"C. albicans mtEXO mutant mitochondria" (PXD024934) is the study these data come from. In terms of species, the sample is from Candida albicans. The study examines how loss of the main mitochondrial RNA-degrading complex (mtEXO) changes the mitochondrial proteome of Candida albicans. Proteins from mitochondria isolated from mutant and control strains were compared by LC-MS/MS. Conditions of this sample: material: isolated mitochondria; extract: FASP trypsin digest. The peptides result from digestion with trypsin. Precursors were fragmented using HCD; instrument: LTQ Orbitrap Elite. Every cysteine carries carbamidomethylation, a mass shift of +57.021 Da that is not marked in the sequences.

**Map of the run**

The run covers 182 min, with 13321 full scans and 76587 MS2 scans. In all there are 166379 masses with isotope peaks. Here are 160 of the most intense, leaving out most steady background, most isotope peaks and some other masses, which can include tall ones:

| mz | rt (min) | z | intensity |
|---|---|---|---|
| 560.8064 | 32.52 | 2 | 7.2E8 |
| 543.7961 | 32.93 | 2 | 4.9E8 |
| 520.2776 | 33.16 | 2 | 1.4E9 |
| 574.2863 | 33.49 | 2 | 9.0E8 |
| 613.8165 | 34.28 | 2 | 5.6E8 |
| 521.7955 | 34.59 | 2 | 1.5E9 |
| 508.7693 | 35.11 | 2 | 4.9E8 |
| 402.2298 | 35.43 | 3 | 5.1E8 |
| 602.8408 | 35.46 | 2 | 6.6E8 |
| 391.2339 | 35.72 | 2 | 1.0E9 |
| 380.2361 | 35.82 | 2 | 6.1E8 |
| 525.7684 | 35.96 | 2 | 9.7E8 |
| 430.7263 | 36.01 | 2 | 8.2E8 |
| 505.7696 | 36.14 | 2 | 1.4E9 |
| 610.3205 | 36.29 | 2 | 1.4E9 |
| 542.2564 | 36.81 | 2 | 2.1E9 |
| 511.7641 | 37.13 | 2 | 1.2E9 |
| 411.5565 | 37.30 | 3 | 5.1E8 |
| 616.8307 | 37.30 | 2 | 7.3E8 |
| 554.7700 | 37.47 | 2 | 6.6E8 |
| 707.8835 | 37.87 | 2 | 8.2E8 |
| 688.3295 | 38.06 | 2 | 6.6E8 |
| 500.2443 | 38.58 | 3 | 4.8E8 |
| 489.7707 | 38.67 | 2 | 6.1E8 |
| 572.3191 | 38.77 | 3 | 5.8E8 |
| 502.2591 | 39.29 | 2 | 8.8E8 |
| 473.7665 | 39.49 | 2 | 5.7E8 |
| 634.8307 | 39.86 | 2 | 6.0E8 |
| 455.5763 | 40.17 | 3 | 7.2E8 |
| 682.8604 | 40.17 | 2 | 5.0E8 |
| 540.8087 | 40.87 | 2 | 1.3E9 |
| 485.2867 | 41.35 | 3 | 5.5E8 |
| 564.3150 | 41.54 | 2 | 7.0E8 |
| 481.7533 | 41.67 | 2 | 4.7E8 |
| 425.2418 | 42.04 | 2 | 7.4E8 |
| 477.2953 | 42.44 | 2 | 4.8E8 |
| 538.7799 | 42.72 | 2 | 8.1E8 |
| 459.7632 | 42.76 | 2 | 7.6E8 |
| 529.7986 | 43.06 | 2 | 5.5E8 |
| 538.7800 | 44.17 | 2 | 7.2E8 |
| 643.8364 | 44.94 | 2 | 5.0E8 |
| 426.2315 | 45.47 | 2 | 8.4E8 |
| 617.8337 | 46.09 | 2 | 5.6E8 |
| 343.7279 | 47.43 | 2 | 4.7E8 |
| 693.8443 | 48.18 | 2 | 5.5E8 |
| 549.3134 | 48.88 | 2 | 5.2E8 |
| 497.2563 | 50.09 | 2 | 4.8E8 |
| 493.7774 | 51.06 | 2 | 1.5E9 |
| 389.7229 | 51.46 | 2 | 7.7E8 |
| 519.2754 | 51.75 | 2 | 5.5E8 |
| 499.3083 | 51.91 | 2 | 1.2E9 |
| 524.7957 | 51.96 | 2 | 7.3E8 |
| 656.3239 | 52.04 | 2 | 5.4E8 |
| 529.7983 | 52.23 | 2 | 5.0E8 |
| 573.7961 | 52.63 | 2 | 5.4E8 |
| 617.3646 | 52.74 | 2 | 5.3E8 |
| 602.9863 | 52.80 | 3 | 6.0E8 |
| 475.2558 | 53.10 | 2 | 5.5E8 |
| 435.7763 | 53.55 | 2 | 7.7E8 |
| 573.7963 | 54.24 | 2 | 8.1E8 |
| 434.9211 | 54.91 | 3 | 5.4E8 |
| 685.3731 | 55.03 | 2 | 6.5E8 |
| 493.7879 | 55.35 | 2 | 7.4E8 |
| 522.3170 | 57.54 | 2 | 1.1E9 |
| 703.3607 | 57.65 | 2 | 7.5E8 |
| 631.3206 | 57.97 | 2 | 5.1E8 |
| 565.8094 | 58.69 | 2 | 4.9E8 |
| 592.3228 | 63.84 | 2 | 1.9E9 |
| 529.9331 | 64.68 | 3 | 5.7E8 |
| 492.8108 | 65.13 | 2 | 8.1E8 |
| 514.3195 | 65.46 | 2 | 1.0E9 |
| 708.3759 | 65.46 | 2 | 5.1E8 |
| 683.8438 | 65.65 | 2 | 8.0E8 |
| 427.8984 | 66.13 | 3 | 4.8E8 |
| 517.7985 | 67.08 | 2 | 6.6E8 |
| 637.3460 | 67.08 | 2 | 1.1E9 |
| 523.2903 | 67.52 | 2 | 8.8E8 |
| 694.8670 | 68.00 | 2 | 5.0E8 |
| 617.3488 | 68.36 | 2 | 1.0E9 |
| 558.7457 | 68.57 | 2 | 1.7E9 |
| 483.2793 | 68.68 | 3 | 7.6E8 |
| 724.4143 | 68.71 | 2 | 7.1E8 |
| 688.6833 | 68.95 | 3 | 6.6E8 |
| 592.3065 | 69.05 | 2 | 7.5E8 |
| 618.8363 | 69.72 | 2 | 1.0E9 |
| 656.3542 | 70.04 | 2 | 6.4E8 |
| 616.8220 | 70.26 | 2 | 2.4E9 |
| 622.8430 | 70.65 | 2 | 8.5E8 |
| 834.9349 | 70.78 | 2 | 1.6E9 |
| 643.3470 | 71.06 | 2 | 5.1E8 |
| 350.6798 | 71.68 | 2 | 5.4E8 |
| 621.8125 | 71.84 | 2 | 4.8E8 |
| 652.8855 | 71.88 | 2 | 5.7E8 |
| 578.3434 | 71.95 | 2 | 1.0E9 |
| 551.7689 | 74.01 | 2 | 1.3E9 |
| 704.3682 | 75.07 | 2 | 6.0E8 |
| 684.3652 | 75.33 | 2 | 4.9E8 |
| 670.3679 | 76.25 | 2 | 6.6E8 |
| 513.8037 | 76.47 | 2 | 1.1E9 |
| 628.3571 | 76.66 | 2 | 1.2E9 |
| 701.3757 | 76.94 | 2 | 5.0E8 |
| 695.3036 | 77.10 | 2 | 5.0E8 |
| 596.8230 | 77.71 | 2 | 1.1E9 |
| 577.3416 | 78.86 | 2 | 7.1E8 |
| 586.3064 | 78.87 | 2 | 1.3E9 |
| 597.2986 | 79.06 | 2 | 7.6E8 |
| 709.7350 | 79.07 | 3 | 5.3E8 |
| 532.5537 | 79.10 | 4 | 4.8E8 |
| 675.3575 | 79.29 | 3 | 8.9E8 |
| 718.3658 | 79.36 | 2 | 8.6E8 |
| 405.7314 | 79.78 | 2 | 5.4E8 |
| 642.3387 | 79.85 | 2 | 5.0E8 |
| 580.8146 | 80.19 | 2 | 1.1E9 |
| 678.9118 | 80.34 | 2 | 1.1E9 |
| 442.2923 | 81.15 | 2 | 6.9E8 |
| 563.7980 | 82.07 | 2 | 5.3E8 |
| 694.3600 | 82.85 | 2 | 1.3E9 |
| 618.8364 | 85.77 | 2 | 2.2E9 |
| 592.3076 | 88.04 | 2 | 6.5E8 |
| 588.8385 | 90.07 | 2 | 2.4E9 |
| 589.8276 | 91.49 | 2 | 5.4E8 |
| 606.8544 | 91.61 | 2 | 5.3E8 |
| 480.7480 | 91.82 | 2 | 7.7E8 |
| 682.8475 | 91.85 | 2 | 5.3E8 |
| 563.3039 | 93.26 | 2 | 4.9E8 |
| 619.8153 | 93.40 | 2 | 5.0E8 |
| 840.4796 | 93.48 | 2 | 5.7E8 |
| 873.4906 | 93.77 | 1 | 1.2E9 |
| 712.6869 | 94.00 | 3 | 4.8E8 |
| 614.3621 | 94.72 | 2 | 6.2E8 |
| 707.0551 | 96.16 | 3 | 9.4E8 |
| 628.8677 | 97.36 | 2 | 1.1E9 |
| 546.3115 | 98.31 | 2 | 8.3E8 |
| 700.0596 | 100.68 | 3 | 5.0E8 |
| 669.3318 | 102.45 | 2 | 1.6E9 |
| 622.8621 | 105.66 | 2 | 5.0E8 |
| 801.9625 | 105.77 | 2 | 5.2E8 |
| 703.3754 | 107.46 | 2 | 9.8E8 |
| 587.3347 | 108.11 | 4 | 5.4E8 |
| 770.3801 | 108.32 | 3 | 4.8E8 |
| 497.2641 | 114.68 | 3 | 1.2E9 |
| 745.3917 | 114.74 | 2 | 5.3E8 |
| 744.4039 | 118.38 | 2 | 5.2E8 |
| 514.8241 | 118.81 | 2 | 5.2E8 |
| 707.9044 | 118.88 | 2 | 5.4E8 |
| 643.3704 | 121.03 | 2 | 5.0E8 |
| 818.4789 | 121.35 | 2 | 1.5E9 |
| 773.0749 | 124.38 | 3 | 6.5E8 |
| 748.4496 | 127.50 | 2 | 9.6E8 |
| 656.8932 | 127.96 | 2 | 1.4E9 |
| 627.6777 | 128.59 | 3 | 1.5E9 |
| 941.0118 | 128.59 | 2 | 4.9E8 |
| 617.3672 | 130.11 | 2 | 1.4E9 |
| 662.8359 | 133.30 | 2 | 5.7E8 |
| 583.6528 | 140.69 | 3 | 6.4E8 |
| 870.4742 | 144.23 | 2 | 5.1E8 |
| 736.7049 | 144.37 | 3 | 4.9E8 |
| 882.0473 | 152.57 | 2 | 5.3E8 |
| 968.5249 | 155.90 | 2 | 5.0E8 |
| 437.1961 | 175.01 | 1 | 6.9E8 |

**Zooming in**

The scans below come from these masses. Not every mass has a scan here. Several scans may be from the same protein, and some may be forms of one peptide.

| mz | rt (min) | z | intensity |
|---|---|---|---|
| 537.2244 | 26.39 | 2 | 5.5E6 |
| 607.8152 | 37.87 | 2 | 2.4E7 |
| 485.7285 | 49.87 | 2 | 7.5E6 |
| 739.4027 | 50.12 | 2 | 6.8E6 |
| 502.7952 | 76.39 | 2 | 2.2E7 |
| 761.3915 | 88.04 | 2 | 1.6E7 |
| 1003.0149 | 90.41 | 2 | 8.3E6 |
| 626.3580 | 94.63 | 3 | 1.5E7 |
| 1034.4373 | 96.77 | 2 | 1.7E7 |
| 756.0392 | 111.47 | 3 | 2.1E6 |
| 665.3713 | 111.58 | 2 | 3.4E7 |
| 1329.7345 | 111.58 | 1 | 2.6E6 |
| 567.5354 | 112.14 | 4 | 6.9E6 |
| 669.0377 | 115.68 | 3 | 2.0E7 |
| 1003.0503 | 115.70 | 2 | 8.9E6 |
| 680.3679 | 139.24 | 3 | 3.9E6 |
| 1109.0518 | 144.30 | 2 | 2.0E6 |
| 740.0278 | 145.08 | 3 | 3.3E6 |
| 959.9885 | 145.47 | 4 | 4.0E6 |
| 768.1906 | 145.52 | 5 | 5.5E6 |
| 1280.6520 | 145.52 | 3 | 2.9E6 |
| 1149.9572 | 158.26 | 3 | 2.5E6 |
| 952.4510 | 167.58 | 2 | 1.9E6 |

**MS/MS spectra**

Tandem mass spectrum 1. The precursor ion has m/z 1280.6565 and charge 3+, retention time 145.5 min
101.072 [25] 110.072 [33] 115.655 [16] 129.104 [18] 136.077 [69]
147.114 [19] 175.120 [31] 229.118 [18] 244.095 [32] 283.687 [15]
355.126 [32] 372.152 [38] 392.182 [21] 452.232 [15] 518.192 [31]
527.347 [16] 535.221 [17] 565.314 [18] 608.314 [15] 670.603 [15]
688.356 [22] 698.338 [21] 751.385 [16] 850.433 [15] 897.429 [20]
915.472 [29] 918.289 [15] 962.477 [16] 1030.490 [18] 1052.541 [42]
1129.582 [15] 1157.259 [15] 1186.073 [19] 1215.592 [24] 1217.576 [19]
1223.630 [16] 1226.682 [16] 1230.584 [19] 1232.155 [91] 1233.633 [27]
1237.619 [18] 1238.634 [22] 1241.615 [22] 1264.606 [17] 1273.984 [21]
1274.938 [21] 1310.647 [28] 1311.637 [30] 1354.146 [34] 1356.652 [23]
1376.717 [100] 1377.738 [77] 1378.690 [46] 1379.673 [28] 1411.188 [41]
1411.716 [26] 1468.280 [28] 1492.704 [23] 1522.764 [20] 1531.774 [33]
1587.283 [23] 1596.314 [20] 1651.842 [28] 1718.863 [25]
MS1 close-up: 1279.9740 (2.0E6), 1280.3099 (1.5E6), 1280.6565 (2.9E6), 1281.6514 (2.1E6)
Top candidate: QDQYLQQLISPEKDVEGLNFLYYHNLYHNVR via the M+3 peak - 0.60; else QDQYLQQLISPEKDVEGLN[Deamidated]FLYYHNLYHNVR via the M+2 peak - 0.25
Annotated peaks for the first candidate: 175.120: y1 +R, 688.356: y5, 915.472: y7 +NL, 1052.541: y8 +H, 1215.592: y9 +Y, 608.314: y9(2+), 1378.690: y10 +Y, 1310.647: y21(2+), 1354.146: y22(2+) +S, 1651.842: y27(2+), 244.095: b2 +QD, 372.152: b3 +Q, 535.221: b4 +Y, 1311.637: b22(2+), 1522.764: y25-NH3(2+), 355.126: b3-NH3, 518.192: b4-NH3, 101.072: a1, 1273.984: precursor-NH3(3+), 698.338: internal PEKDVE, 110.072: imm H, 136.077: imm Y

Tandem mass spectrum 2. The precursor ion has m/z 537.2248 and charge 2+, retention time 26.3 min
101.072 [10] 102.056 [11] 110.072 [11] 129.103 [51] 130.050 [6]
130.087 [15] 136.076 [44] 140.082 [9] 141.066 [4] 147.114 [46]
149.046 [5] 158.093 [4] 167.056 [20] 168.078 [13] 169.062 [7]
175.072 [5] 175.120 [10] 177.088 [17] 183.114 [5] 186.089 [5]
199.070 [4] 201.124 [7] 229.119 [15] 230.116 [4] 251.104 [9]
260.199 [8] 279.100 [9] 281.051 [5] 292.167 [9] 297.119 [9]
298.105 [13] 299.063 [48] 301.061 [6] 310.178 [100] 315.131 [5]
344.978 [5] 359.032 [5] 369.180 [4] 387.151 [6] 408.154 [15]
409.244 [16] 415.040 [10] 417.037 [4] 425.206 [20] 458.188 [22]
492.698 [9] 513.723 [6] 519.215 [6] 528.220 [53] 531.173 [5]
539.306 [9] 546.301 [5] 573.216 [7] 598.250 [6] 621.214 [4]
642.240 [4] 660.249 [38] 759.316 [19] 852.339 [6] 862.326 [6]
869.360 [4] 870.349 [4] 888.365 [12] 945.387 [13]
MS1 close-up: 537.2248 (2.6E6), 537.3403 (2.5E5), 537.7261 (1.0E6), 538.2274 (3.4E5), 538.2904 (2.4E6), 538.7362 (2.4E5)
Top candidate: not identified

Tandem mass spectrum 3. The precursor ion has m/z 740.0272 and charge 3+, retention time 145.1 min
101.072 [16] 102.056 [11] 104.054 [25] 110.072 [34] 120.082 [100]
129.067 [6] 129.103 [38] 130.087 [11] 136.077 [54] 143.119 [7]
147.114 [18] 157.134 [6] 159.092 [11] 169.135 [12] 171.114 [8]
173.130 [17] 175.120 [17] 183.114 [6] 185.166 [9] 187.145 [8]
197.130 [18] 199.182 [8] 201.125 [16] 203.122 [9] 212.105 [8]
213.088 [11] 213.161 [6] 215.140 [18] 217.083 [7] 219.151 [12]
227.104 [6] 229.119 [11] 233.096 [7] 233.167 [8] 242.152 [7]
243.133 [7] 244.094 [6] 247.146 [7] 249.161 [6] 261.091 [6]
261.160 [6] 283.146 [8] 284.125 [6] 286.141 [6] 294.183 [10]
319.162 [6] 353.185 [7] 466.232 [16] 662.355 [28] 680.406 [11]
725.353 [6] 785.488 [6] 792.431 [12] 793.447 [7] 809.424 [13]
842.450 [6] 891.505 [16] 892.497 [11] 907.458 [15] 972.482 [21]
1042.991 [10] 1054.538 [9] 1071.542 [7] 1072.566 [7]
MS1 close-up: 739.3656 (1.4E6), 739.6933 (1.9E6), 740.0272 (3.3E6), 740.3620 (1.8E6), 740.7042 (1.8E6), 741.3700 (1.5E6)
Top candidate: ANKDDSVN[Deamidated]GIMVYFPVFGDK via the M+1 peak - 0.75; else AN[Deamidated]KDDSVNGIMVYFPVFGDK via the M+1 peak - 0.10
Annotated peaks for the first candidate: 147.114: y1 +K, 319.162: y3 +GD, 466.232: y4 +F, 662.355: y6 +PV, 809.424: y7 +F, 972.482: y8 +Y, 129.103: y1-H2O, 130.087: y1-NH3, 1054.538: y9-NH3, 286.141: internal N[Deamidated]GI, 104.054: imm M, 120.082: imm F, 136.077: imm Y

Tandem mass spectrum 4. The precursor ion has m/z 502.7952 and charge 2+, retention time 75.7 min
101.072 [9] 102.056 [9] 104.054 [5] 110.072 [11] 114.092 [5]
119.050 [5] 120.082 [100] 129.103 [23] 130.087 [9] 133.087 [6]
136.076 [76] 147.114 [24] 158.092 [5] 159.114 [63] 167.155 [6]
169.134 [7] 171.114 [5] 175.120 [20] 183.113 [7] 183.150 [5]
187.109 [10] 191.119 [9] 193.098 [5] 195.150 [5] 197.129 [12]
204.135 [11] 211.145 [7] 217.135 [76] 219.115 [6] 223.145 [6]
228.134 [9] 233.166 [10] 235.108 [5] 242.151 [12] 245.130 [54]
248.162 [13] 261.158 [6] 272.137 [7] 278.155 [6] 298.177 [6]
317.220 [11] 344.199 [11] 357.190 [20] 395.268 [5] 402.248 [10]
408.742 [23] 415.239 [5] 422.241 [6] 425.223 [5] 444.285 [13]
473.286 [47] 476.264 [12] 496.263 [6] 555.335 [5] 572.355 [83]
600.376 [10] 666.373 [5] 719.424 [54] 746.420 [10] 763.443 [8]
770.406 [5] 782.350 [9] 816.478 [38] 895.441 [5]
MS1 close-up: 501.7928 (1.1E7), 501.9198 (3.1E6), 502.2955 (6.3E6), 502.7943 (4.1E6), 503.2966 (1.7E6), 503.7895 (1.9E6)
Top candidate: AGLYVPSIGK - 0.99
Annotated peaks: 147.114: y1 +K, 204.135: y2 +G, 317.220: y3 +I, 600.376: y6 +VPS, 763.443: y7 +Y, 242.151: b3 +AGL, 129.103: y1-H2O, 130.087: y1-NH3, 187.109: y2-NH3, 746.420: y7-NH3, 101.072: a2, 136.076: imm Y

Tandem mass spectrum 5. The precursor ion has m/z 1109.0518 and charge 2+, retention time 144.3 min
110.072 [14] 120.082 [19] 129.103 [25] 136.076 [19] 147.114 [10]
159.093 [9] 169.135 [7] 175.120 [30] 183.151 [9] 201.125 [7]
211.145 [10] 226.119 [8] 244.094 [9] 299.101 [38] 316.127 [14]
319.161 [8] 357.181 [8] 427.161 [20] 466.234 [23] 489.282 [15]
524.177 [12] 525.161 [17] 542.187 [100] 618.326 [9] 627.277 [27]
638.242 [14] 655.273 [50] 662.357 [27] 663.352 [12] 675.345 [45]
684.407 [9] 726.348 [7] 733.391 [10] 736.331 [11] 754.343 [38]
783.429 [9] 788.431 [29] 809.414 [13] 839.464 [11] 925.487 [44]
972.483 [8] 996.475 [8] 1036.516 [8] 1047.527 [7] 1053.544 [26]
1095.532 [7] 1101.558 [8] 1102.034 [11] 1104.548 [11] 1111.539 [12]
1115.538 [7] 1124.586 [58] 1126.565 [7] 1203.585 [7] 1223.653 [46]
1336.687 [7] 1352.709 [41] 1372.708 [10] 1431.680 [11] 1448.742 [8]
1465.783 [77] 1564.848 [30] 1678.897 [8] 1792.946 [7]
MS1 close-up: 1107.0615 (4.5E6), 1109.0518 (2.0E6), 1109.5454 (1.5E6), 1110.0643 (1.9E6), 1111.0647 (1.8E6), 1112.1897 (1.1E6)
Top candidate: ANKDDSVNGIMVYFPVFGDK via the M+1 peak - 0.75
Annotated peaks: 147.114: y1 +K, 319.161: y3 +GD, 466.234: y4 +F, 662.357: y6 +PV, 809.414: y7 +F, 972.483: y8 +Y, 1372.708: y12, 129.103: y1-H2O, 1053.544: y9-H2O, 996.475: b10-H2O, 120.082: imm F, 136.076: imm Y

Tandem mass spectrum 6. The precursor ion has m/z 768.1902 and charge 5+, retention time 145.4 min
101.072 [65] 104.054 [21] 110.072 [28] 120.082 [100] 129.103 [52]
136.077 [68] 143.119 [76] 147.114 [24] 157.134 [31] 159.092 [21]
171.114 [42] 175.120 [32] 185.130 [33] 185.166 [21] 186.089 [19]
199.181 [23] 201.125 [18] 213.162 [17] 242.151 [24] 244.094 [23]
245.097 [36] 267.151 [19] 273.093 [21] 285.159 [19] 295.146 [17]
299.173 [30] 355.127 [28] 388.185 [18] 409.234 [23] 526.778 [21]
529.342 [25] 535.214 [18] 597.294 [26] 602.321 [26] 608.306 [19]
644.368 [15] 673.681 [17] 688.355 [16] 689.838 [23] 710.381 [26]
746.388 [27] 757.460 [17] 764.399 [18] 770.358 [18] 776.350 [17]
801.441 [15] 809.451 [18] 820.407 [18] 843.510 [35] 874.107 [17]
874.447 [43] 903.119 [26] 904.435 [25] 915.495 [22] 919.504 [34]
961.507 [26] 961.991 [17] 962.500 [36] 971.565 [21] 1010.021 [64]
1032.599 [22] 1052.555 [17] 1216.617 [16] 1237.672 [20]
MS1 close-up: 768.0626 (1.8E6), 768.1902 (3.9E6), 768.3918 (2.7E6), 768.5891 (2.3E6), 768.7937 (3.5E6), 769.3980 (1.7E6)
Top candidate: QDQYLQQLISPEKDVEGLNFLYYHNLYHNVR - 0.90
Annotated peaks: 175.120: y1 +R, 688.355: y5, 801.441: y6 +L, 915.495: y7 +N, 1052.555: y8 +H, 526.778: y8(2+), 608.306: y9(2+) +Y, 689.838: y10(2+) +Y, 746.388: y11(2+) +L, 961.991: y15(2+), 874.107: y21(3+), 903.119: y22(3+) +S, 244.094: b2 +QD, 535.214: b4 +QY, 776.350: b6 +LQ, 904.435: b7 +Q, 355.127: b3-NH3, 101.072: a1, 285.159: internal GLN, 110.072: imm H, 120.082: imm F, 136.077: imm Y, 874.447: y21(3+) M+1, 962.500: y15(2+) M+1

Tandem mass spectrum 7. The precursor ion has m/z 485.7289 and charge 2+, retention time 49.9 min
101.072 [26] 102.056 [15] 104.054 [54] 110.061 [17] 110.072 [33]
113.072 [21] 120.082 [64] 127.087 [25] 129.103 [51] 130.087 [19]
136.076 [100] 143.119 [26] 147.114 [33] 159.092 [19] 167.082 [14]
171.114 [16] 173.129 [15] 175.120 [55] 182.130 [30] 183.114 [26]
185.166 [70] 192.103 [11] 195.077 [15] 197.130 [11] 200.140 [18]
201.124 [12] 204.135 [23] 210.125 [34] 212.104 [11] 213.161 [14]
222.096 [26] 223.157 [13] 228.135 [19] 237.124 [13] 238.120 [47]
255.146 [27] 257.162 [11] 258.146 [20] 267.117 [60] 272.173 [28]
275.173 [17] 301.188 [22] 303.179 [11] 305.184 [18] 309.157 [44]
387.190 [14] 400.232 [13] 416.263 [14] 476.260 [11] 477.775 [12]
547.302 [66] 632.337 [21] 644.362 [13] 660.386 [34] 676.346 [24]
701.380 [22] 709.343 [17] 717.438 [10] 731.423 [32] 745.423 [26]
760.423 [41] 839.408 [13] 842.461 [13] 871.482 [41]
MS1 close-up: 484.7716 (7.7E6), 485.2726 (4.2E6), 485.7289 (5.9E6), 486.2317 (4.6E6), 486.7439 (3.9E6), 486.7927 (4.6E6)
Top candidate: MYANWTGK - 0.99
Annotated peaks: 147.114: y1 +K, 204.135: y2 +G, 305.184: y3 +T, 676.346: y6 +ANW, 839.408: y7 +Y, 129.103: y1-H2O, 130.087: y1-NH3, 267.117: a2, 104.054: imm M, 136.076: imm Y, 159.092: imm W

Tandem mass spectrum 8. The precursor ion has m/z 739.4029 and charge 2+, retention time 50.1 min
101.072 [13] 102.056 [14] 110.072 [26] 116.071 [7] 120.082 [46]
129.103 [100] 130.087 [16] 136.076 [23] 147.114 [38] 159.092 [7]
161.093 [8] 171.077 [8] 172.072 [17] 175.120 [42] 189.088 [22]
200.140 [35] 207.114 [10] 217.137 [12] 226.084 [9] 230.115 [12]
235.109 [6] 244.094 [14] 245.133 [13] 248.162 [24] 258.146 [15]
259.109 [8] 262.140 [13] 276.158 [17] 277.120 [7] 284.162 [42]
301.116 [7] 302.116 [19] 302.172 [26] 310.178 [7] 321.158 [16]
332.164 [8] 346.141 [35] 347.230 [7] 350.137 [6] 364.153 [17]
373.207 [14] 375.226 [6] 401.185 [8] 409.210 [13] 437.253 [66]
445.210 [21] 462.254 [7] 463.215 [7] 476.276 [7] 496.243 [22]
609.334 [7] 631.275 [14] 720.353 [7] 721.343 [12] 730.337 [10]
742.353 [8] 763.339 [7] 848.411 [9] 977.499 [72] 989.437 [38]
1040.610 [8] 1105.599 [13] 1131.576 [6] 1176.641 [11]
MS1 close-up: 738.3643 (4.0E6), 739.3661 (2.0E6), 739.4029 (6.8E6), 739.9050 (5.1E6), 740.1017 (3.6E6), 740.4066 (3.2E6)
Top candidate: STIAKPFQEEVTK - 0.99
Annotated peaks: 147.114: y1 +K, 248.162: y2 +T, 347.230: y3 +V, 476.276: y4 +E, 977.499: y8, 1105.599: y9 +K, 1176.641: y10 +A, 189.088: b2 +ST, 302.172: b3 +I, 373.207: b4 +A, 437.253: b8(2+), 1131.576: b10 +EE, 129.103: y1-H2O, 130.087: y1-NH3, 171.077: b2-H2O, 284.162: b3-H2O, 161.093: a2, 631.275: internal PFQEE, 101.072: imm Q, 102.056: imm E, 120.082: imm F

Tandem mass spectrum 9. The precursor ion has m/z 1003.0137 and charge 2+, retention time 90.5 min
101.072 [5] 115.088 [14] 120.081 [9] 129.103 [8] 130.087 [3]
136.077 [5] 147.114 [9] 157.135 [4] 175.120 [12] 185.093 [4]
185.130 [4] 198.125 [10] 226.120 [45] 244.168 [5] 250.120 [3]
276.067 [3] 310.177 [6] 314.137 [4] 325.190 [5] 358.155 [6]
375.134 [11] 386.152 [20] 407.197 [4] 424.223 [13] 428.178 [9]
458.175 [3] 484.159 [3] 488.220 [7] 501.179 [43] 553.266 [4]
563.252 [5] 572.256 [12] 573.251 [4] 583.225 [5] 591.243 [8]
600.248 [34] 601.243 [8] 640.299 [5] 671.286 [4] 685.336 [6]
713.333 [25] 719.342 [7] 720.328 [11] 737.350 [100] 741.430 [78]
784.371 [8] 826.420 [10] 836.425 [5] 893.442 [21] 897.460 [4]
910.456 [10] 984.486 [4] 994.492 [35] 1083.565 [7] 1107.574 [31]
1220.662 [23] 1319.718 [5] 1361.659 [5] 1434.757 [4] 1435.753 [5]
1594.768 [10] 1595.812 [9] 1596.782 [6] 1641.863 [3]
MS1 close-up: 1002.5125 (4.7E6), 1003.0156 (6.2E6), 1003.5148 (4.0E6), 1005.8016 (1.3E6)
Top candidate: LAPQCDVIITGVPSENYK via the M+1 peak - 0.99
Annotated peaks: 147.114: y1 +K, 310.177: y2 +Y, 424.223: y3 +N, 553.266: y4 +E, 640.299: y5 +S, 737.350: y6 +P, 836.425: y7 +V, 893.442: y8 +G, 994.492: y9 +T, 1107.574: y10 +I, 1220.662: y11 +I, 1319.718: y12 +V, 1434.757: y13 +D, 910.456: y16(2+) +PQC, 185.130: b2 +LA, 784.371: b7, 897.460: b8 +I, 129.103: y1-H2O, 130.087: y1-NH3, 407.197: y3-NH3, 719.342: y6-H2O, 720.328: y6-NH3, 157.135: a2, 185.093: internal PS, 198.125: internal PQ-CO, 226.120: internal PQ, 276.067: internal CD, 314.137: internal PSE, 375.134: internal CDV, 386.152: internal PQC, 428.178: internal PSEN, 488.220: internal CDVI, 501.179: internal PQCD, 591.243: internal PSENY, 600.248: internal PQCDV, 713.333: internal PQCDVI, 101.072: imm Q, 136.077: imm Y, 1435.753: y13 M+1

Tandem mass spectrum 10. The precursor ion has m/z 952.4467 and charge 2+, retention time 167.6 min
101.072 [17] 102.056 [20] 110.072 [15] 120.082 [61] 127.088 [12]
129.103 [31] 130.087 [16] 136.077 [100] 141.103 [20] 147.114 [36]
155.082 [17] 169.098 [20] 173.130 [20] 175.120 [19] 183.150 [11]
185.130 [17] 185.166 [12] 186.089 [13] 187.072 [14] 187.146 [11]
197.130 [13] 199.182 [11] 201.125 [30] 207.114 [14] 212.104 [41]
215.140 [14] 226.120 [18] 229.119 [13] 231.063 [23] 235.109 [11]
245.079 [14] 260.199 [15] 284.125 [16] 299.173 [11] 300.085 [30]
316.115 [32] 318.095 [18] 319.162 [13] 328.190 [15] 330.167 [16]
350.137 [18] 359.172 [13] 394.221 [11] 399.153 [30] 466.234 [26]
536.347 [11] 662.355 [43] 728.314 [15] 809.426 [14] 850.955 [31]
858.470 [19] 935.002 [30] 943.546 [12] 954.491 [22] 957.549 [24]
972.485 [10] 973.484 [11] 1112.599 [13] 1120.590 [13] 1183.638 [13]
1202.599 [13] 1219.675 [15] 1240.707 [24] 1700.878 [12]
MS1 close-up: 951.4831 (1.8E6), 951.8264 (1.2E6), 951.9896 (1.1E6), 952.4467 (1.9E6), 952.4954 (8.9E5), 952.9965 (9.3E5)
Top candidate: DDSVN[Deamidated]GIMVYFPVFGDK - 0.90
Annotated peaks: 147.114: y1 +K, 319.162: y3 +GD, 466.234: y4 +F, 662.355: y6 +PV, 809.426: y7 +F, 972.485: y8 +Y, 1202.599: y10 +MV, 231.063: b2 +DD, 318.095: b3 +S, 129.103: y1-H2O, 130.087: y1-NH3, 300.085: b3-H2O, 399.153: b4-H2O, 120.082: imm F, 136.077: imm Y, 973.484: y8 M+1

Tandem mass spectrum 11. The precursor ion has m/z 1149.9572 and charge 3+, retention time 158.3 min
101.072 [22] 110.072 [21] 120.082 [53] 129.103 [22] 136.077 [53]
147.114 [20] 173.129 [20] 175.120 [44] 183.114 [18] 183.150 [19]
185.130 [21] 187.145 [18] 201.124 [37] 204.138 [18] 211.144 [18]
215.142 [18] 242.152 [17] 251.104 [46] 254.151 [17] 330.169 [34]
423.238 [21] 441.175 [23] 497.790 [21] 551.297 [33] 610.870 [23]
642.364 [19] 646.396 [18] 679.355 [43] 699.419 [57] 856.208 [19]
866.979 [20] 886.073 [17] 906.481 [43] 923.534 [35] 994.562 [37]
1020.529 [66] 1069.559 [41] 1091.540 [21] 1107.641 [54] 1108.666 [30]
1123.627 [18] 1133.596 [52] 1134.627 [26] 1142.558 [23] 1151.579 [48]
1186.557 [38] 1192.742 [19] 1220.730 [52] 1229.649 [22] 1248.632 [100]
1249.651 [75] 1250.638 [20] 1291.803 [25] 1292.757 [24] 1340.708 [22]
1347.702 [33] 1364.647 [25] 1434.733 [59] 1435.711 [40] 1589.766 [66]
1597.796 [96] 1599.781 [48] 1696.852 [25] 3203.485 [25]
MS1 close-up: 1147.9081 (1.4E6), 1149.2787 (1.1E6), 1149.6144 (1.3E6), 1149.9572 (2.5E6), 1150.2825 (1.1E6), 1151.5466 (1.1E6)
Top candidate: SEIVGRPLAALLANDGATVYSVDINNIQQFTR via the M+2 peak - 0.80
Annotated peaks: 175.120: y1 +R, 423.238: y3 +FT, 551.297: y4 +Q, 679.355: y5 +Q, 906.481: y7 +NI, 1020.529: y8 +N, 1133.596: y9 +I, 1248.632: y10 +D, 1347.702: y11 +V, 1434.733: y12 +S, 1597.796: y13 +Y, 1696.852: y14 +V, 330.169: b3 +SEI, 642.364: b6 +VGR, 923.534: b9 +PLA, 994.562: b10 +A, 497.790: b10(2+), 1107.641: b11 +L, 1220.730: b12 +L, 610.870: b12(2+), 646.396: b13(2+) +A, 866.979: b18-NH3(2+), 1192.742: a12, 173.129: internal TV-CO, 183.114: internal TV-H2O, 183.150: internal PL-CO, 185.130: internal LA, 201.124: internal TV, 211.144: internal PL, 242.152: internal IQ, 251.104: internal YS, 101.072: imm Q, 120.082: imm F, 136.077: imm Y

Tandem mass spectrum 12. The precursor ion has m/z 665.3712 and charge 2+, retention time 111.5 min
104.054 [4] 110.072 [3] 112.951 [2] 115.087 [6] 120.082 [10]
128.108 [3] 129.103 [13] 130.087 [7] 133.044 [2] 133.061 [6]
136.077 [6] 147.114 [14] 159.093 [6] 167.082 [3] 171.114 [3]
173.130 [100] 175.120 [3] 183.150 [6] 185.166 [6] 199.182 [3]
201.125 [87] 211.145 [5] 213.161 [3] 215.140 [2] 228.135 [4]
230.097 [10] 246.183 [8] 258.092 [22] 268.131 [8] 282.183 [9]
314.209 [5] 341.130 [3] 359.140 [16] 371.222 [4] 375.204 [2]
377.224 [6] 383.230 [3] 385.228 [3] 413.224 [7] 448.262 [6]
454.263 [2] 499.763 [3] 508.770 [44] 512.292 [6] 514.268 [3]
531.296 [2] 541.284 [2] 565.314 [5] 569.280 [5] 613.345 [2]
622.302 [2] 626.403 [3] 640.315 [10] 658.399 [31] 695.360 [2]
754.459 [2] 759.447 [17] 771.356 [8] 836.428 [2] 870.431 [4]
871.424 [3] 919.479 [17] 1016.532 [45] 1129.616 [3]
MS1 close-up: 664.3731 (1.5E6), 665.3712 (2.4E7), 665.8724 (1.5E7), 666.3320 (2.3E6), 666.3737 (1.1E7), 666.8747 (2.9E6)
Top candidate: SILPCTPLAMVK - 0.99
Annotated peaks: 147.114: y1 +K, 246.183: y2 +V, 377.224: y3 +M, 448.262: y4 +A, 658.399: y6 +PL, 759.447: y7 +T, 919.479: y8 +C, 1016.532: y9 +P, 508.770: y9(2+), 1129.616: y10 +L, 565.314: y10(2+), 201.125: b2 +SI, 314.209: b3 +L, 129.103: y1-H2O, 130.087: y1-NH3, 371.222: y7-H2O(2+), 499.763: y9-H2O(2+), 613.345: y11-NH3(2+), 173.130: a2, 183.150: internal LP-CO, 211.145: internal LP, 230.097: internal PC-CO, 258.092: internal PC, 282.183: internal PLA, 341.130: internal PCT-H2O, 359.140: internal PCT, 383.230: internal TPLA, 413.224: internal PLAM, 512.292: internal PLAMV, 569.280: internal PCTPL, 640.315: internal PCTPLA, 104.054: imm M, 133.044: imm C(cam)

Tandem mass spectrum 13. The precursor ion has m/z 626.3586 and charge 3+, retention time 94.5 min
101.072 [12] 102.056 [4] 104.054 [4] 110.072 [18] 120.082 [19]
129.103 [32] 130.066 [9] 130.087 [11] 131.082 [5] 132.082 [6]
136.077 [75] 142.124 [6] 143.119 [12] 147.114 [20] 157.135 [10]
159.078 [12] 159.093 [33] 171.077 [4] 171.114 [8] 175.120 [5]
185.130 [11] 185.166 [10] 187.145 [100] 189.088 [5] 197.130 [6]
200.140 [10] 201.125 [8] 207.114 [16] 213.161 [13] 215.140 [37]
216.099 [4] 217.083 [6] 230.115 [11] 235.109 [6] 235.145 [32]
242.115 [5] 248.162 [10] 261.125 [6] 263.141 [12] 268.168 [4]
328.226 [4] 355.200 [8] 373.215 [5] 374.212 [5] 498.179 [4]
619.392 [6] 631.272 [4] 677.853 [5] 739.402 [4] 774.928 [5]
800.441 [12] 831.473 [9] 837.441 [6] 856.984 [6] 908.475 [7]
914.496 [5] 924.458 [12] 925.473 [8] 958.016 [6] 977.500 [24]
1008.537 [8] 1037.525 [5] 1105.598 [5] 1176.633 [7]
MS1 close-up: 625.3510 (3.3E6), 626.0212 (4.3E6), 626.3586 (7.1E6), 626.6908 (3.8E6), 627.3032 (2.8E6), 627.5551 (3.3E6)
Top candidate: TILASTIAKPFQEEVTK via the M+1 peak - 0.99
Annotated peaks: 147.114: y1 +K, 248.162: y2 +T, 977.500: y8, 1105.598: y9 +K, 1176.633: y10 +A, 739.402: y13(2+) +STI, 774.928: y14(2+) +A, 215.140: b2 +TI, 328.226: b3 +L, 129.103: y1-H2O, 130.087: y1-NH3, 197.130: b2-H2O, 187.145: a2, 631.272: internal PFQEE, 101.072: imm Q, 102.056: imm E, 120.082: imm F

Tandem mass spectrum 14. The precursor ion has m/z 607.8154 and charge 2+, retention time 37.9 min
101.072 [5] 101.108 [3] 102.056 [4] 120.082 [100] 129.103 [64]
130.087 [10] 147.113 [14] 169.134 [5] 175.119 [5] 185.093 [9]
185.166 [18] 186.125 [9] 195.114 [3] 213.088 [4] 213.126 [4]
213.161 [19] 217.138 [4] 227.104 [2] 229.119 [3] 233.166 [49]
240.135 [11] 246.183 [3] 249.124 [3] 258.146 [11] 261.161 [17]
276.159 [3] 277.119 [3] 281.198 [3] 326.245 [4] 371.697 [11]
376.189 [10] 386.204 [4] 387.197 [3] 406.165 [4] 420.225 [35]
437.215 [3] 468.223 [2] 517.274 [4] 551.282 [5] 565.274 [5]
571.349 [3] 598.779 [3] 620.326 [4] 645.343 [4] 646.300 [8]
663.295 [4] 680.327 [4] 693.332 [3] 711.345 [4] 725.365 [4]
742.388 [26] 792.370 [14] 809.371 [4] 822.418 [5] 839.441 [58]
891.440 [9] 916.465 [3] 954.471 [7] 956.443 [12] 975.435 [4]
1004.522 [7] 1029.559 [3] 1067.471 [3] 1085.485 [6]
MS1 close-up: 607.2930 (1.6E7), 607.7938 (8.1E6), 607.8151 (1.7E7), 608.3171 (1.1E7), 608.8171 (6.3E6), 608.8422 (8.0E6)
Top candidate: FLDPPQNQQK - 0.99
Annotated peaks: 147.113: y1 +K, 517.274: y4 +NQQ, 742.388: y6 +PQ, 371.697: y6(2+), 839.441: y7 +P, 420.225: y7(2+), 954.471: y8 +D, 261.161: b2 +FL, 376.189: b3 +D, 129.103: y1-H2O, 130.087: y1-NH3, 258.146: y2-NH3, 386.204: y3-NH3, 725.365: y6-NH3, 822.418: y7-NH3, 233.166: a2, 185.093: internal DP-CO, 195.114: internal PP, 213.088: internal DP, 229.119: internal LD, 437.215: internal PPQN, 468.223: internal PQNQ, 565.274: internal PPQNQ, 693.332: internal PPQNQQ, 101.072: imm Q, 101.108: imm K, 120.082: imm F
Probable co-eluting peptide: KEFEEFQEK [z=2] - 276.159: y2, 551.282: y4, 680.327: y5, 809.371: y6, 956.443: y7, 1067.471: b8, 1085.485: y8

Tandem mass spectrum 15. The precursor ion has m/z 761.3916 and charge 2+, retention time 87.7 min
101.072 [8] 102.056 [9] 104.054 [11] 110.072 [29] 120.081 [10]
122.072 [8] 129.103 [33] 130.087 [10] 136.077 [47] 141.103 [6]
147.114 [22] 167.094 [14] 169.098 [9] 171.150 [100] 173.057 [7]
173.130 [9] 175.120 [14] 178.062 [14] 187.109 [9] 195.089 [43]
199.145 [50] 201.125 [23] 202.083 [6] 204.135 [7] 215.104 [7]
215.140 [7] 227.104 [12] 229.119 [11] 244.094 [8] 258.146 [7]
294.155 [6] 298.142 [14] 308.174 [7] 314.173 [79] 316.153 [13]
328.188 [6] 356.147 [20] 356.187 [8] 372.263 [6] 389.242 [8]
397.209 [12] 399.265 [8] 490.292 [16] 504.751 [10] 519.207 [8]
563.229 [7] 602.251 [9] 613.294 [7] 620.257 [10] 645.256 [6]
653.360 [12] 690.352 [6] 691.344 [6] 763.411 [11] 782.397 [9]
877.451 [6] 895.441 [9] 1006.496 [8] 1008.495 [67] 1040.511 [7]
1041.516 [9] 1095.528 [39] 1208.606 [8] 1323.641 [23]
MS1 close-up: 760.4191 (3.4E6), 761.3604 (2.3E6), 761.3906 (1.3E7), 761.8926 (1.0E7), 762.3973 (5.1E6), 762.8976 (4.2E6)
Top candidate: VVDLSPEEYTLEK - 0.99
Annotated peaks: 147.114: y1 +K, 389.242: y3 +LE, 490.292: y4 +T, 653.360: y5 +Y, 782.397: y6 +E, 1008.495: y8 +PE, 504.751: y8(2+), 1095.528: y9 +S, 1208.606: y10 +L, 1323.641: y11 +D, 199.145: b2 +VV, 314.173: b3 +D, 129.103: y1-H2O, 130.087: y1-NH3, 258.146: y2-H2O, 171.150: a2, 173.130: internal LS-CO, 187.109: internal VD-CO, 201.125: internal LS, 215.104: internal VD, 215.140: internal TL, 227.104: internal PE, 229.119: internal DL, 298.142: internal DLS-H2O, 316.153: internal DLS, 328.188: internal VDL, 356.147: internal PEE, 620.257: internal PEEYT, 102.056: imm E, 136.077: imm Y

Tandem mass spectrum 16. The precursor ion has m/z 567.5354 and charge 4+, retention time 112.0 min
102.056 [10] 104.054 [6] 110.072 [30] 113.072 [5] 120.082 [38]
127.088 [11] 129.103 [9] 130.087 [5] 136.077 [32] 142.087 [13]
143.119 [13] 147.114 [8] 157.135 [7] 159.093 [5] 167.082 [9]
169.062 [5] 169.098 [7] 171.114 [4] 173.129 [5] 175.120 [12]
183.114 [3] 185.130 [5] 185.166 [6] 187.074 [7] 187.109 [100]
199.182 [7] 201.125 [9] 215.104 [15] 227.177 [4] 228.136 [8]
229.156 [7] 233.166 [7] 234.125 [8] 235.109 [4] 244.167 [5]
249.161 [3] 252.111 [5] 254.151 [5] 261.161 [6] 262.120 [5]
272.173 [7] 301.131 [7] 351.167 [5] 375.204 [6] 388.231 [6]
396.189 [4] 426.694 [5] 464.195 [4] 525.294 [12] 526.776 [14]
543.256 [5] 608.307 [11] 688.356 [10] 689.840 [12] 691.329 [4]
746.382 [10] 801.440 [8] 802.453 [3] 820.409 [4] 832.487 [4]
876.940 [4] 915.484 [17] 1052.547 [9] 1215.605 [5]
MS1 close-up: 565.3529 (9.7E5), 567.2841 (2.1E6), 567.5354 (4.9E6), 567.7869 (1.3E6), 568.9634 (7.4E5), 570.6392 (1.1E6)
Top candidate: DVEGLNFLYYHNLYHNVR via the M+1 peak - 0.99
Annotated peaks: 175.120: y1 +R, 388.231: y3 +NV, 525.294: y4 +H, 688.356: y5 +Y, 801.440: y6 +L, 915.484: y7 +N, 1052.547: y8 +H, 526.776: y8(2+), 1215.605: y9 +Y, 608.307: y9(2+), 689.840: y10(2+) +Y, 746.382: y11(2+) +L, 876.940: y13(2+) +NF, 215.104: b2 +DV, 187.109: a2, 143.119: internal GL-CO, 169.062: internal EG-H2O, 171.114: internal GL, 187.074: internal EG, 228.136: internal LN, 233.166: internal FL-CO, 234.125: internal NF-CO, 252.111: internal HN, 261.161: internal FL, 262.120: internal NF, 301.131: internal YH, 375.204: internal LNF, 464.195: internal YYH, 102.056: imm E, 110.072: imm H, 120.082: imm F, 136.077: imm Y

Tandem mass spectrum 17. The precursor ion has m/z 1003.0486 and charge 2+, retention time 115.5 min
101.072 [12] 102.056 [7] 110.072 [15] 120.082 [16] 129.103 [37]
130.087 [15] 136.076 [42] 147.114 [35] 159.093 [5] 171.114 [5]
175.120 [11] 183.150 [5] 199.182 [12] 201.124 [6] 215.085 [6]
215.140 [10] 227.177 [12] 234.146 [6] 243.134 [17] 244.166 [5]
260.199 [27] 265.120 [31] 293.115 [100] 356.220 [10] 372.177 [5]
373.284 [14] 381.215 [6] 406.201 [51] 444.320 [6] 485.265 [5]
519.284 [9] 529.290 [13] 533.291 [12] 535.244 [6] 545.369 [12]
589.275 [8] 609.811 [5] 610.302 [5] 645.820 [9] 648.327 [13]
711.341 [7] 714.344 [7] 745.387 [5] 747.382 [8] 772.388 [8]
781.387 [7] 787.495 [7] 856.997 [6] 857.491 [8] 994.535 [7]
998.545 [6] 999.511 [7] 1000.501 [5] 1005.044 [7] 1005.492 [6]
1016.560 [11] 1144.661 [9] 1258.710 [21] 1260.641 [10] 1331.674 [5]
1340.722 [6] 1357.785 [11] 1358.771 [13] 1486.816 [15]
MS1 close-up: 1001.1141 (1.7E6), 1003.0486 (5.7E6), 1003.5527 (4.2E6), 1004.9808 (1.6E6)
Top candidate: YELLEVNKNDLETALIK - 0.99
Annotated peaks: 147.114: y1 +K, 260.199: y2 +I, 373.284: y3 +L, 444.320: y4 +A, 545.369: y5 +T, 787.495: y7 +LE, 1016.560: y9 +ND, 1144.661: y10 +K, 1258.710: y11 +N, 1357.785: y12 +V, 1486.816: y13 +E, 856.997: y15(2+) +LL, 293.115: b2 +YE, 406.201: b3 +L, 519.284: b4 +L, 648.327: b5 +E, 609.811: b10(2+), 1331.674: b11 +L, 781.387: b13(2+) +ET, 129.103: y1-H2O, 130.087: y1-NH3, 998.545: y9-H2O, 772.388: b13-H2O(2+), 265.120: a2, 994.535: precursor-NH3(2+), 199.182: internal LL-CO, 215.140: internal EL-CO, 227.177: internal LL, 243.134: internal EL, 356.220: internal ELL, 485.265: internal ELLE, 102.056: imm E, 136.076: imm Y, 857.491: y15(2+) M+1

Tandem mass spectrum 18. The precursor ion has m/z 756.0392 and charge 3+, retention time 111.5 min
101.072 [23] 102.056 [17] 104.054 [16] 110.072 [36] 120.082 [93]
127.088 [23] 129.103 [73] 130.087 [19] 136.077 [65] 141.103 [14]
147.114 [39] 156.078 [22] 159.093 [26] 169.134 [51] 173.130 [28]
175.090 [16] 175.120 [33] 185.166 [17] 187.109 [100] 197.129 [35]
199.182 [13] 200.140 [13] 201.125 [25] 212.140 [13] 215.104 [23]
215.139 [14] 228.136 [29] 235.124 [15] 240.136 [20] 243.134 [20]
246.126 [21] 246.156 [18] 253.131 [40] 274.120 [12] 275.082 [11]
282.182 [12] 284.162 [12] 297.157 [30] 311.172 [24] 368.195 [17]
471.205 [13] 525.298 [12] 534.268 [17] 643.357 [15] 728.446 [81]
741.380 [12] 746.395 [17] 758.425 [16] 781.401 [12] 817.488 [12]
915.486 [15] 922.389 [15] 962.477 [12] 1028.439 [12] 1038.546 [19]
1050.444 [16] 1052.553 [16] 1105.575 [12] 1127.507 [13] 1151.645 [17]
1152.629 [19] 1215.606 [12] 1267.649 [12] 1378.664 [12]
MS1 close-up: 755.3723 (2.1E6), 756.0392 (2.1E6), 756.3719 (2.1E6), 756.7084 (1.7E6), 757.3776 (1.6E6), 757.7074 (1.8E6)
Against scan 6, this peptide measures about 1570.82 Da lighter. Recurring here: scan 6's y1, y7, y8 and y11(2+).
Top candidate: DVEGLNFLYYHNLYHNVR - 0.90
Annotated peaks: 175.120: y1 +R, 525.298: y4 +HNV, 915.486: y7 +NLY, 1052.553: y8 +H, 1215.606: y9 +Y, 1378.664: y10 +Y, 746.395: y11(2+) +L, 215.104: b2 +DV, 187.109: a2, 102.056: imm E, 110.072: imm H, 120.082: imm F, 136.077: imm Y

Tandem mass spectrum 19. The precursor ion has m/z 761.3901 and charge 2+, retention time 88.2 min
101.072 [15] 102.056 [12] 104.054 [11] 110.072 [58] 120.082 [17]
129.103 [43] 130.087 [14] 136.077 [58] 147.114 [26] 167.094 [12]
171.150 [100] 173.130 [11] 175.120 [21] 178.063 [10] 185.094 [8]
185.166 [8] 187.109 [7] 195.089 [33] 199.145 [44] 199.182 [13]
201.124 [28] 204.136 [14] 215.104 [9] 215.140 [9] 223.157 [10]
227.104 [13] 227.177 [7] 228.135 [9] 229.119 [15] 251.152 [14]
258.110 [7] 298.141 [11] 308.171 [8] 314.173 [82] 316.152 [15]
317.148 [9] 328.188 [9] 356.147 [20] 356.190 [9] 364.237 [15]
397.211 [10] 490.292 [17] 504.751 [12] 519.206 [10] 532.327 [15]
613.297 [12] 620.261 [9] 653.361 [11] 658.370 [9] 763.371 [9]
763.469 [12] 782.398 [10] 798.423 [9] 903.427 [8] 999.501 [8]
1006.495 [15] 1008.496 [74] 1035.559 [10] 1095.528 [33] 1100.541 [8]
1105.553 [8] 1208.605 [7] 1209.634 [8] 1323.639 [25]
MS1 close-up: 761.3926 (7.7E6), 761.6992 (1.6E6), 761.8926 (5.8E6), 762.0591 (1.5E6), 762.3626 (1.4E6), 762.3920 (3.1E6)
Same precursor as scan 15. The peaks in common include scan 15's y4, y5, y6, y8, y8(2+), y9, y10 and y11.
Top candidate: VVDLSPEEYTLEK - 0.99
Annotated peaks: 147.114: y1 +K, 490.292: y4 +TLE, 653.361: y5 +Y, 782.398: y6 +E, 1008.496: y8 +PE, 504.751: y8(2+), 1095.528: y9 +S, 1208.605: y10 +L, 1323.639: y11 +D, 199.145: b2 +VV, 314.173: b3 +D, 129.103: y1-H2O, 130.087: y1-NH3, 171.150: a2, 173.130: internal LS-CO, 185.094: internal SP, 187.109: internal VD-CO, 201.124: internal LS, 215.104: internal VD, 215.140: internal TL, 227.104: internal PE, 229.119: internal DL, 298.141: internal DLS-H2O, 316.152: internal DLS, 328.188: internal VDL, 356.147: internal PEE, 620.261: internal PEEYT, 102.056: imm E, 136.077: imm Y

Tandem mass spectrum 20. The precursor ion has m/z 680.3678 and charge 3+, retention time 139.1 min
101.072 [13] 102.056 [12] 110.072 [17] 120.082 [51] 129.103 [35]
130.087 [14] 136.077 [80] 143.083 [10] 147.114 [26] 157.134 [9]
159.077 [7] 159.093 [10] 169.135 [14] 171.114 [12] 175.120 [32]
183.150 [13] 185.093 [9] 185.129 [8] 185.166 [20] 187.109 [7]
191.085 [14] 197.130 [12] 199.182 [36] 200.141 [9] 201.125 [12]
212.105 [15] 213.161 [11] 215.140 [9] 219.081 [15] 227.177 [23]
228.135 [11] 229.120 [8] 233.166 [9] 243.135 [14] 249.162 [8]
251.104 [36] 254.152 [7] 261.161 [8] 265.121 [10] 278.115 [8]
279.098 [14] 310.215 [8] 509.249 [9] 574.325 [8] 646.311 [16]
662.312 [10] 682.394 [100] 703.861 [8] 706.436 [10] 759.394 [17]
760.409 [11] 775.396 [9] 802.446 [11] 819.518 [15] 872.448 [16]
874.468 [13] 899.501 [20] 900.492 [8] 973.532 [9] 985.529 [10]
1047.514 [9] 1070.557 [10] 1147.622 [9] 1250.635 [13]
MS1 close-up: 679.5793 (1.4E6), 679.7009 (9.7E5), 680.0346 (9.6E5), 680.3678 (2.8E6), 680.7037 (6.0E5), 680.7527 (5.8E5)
Top candidate: ILEYLGVYNTILHYGNR via the M+1 peak - 0.99
Annotated peaks: 175.120: y1 +R, 509.249: y4 +YGN, 646.311: y5 +H, 759.394: y6 +L, 973.532: y8 +TI, 1250.635: y10 +YN, 703.861: y12(2+) +GV, 760.409: y13(2+) +L, 227.177: b2 +IL, 199.182: a2, 102.056: imm E, 110.072: imm H, 136.077: imm Y

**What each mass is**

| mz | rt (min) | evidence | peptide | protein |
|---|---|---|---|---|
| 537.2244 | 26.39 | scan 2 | not assigned | - |
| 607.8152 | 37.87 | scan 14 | FLDPPQNQQK | Methylenetetrahydrofolate dehydrogenase [NAD(+)] (A0A1D8PM44) |
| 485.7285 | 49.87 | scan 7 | MYANWTGK | Methylenetetrahydrofolate dehydrogenase [NAD(+)] (A0A1D8PM44) |
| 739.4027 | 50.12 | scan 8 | STIAKPFQEEVTK | Methylenetetrahydrofolate dehydrogenase [NAD(+)] (A0A1D8PM44) |
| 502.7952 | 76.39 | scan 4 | AGLYVPSIGK | Methylenetetrahydrofolate dehydrogenase [NAD(+)] (A0A1D8PM44) |
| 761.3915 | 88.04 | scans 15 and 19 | VVDLSPEEYTLEK | Methylenetetrahydrofolate dehydrogenase [NAD(+)] (A0A1D8PM44) |
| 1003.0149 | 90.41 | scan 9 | LAPQCDVIITGVPSENYK via the M+1 peak | Methylenetetrahydrofolate dehydrogenase [NAD(+)] (A0A1D8PM44) |
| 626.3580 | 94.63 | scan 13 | TILASTIAKPFQEEVTK via the M+1 peak | Methylenetetrahydrofolate dehydrogenase [NAD(+)] (A0A1D8PM44) |
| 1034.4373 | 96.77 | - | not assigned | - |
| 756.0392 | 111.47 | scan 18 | DVEGLNFLYYHNLYHNVR | Methylenetetrahydrofolate dehydrogenase [NAD(+)] (A0A1D8PM44) |
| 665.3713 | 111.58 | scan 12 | SILPCTPLAMVK | Methylenetetrahydrofolate dehydrogenase [NAD(+)] (A0A1D8PM44) |
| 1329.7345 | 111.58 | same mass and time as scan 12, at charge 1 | SILPCTPLAMVK | Methylenetetrahydrofolate dehydrogenase [NAD(+)] (A0A1D8PM44) |
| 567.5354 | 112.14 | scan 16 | DVEGLNFLYYHNLYHNVR via the M+1 peak | Methylenetetrahydrofolate dehydrogenase [NAD(+)] (A0A1D8PM44) |
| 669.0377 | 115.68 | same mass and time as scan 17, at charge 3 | YELLEVNKNDLETALIK | Methylenetetrahydrofolate dehydrogenase [NAD(+)] (A0A1D8PM44) |
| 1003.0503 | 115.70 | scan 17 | YELLEVNKNDLETALIK | Methylenetetrahydrofolate dehydrogenase [NAD(+)] (A0A1D8PM44) |
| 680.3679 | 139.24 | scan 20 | ILEYLGVYNTILHYGNR via the M+1 peak | Methylenetetrahydrofolate dehydrogenase [NAD(+)] (A0A1D8PM44) |
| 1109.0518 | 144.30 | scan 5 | ANKDDSVNGIMVYFPVFGDK via the M+1 peak (uncertain) | Methylenetetrahydrofolate dehydrogenase [NAD(+)] (A0A1D8PM44), if the peptide is right |
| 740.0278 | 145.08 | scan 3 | ANKDDSVN[Deamidated]GIMVYFPVFGDK via the M+1 peak (uncertain) | Methylenetetrahydrofolate dehydrogenase [NAD(+)] (A0A1D8PM44) |
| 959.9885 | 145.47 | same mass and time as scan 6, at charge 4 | QDQYLQQLISPEKDVEGLNFLYYHNLYHNVR | Methylenetetrahydrofolate dehydrogenase [NAD(+)] (A0A1D8PM44) |
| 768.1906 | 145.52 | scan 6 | QDQYLQQLISPEKDVEGLNFLYYHNLYHNVR | Methylenetetrahydrofolate dehydrogenase [NAD(+)] (A0A1D8PM44) |
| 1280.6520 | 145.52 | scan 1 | QDQYLQQLISPEKDVEGLNFLYYHNLYHNVR via the M+3 peak (uncertain) | Methylenetetrahydrofolate dehydrogenase [NAD(+)] (A0A1D8PM44) |
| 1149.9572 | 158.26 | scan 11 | SEIVGRPLAALLANDGATVYSVDINNIQQFTR via the M+2 peak (uncertain) | Methylenetetrahydrofolate dehydrogenase [NAD(+)] (A0A1D8PM44), if the peptide is right |
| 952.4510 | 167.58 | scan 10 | DDSVN[Deamidated]GIMVYFPVFGDK | Methylenetetrahydrofolate dehydrogenase [NAD(+)] (A0A1D8PM44) |

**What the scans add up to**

- Scans 1, 3, 4, 6, 7, 8, 9, 10, 12, 13, 14, 15, 16, 17, 18, 19 and 20: 14 peptides of Methylenetetrahydrofolate dehydrogenase [NAD(+)] (CAALFM_C404720WA, A0A1D8PM44). These scans cover residues 8-24, 48-55, 64-170, 224-254 and 283-292 of its 323 residues. Scans 5 and 11 may belong here too.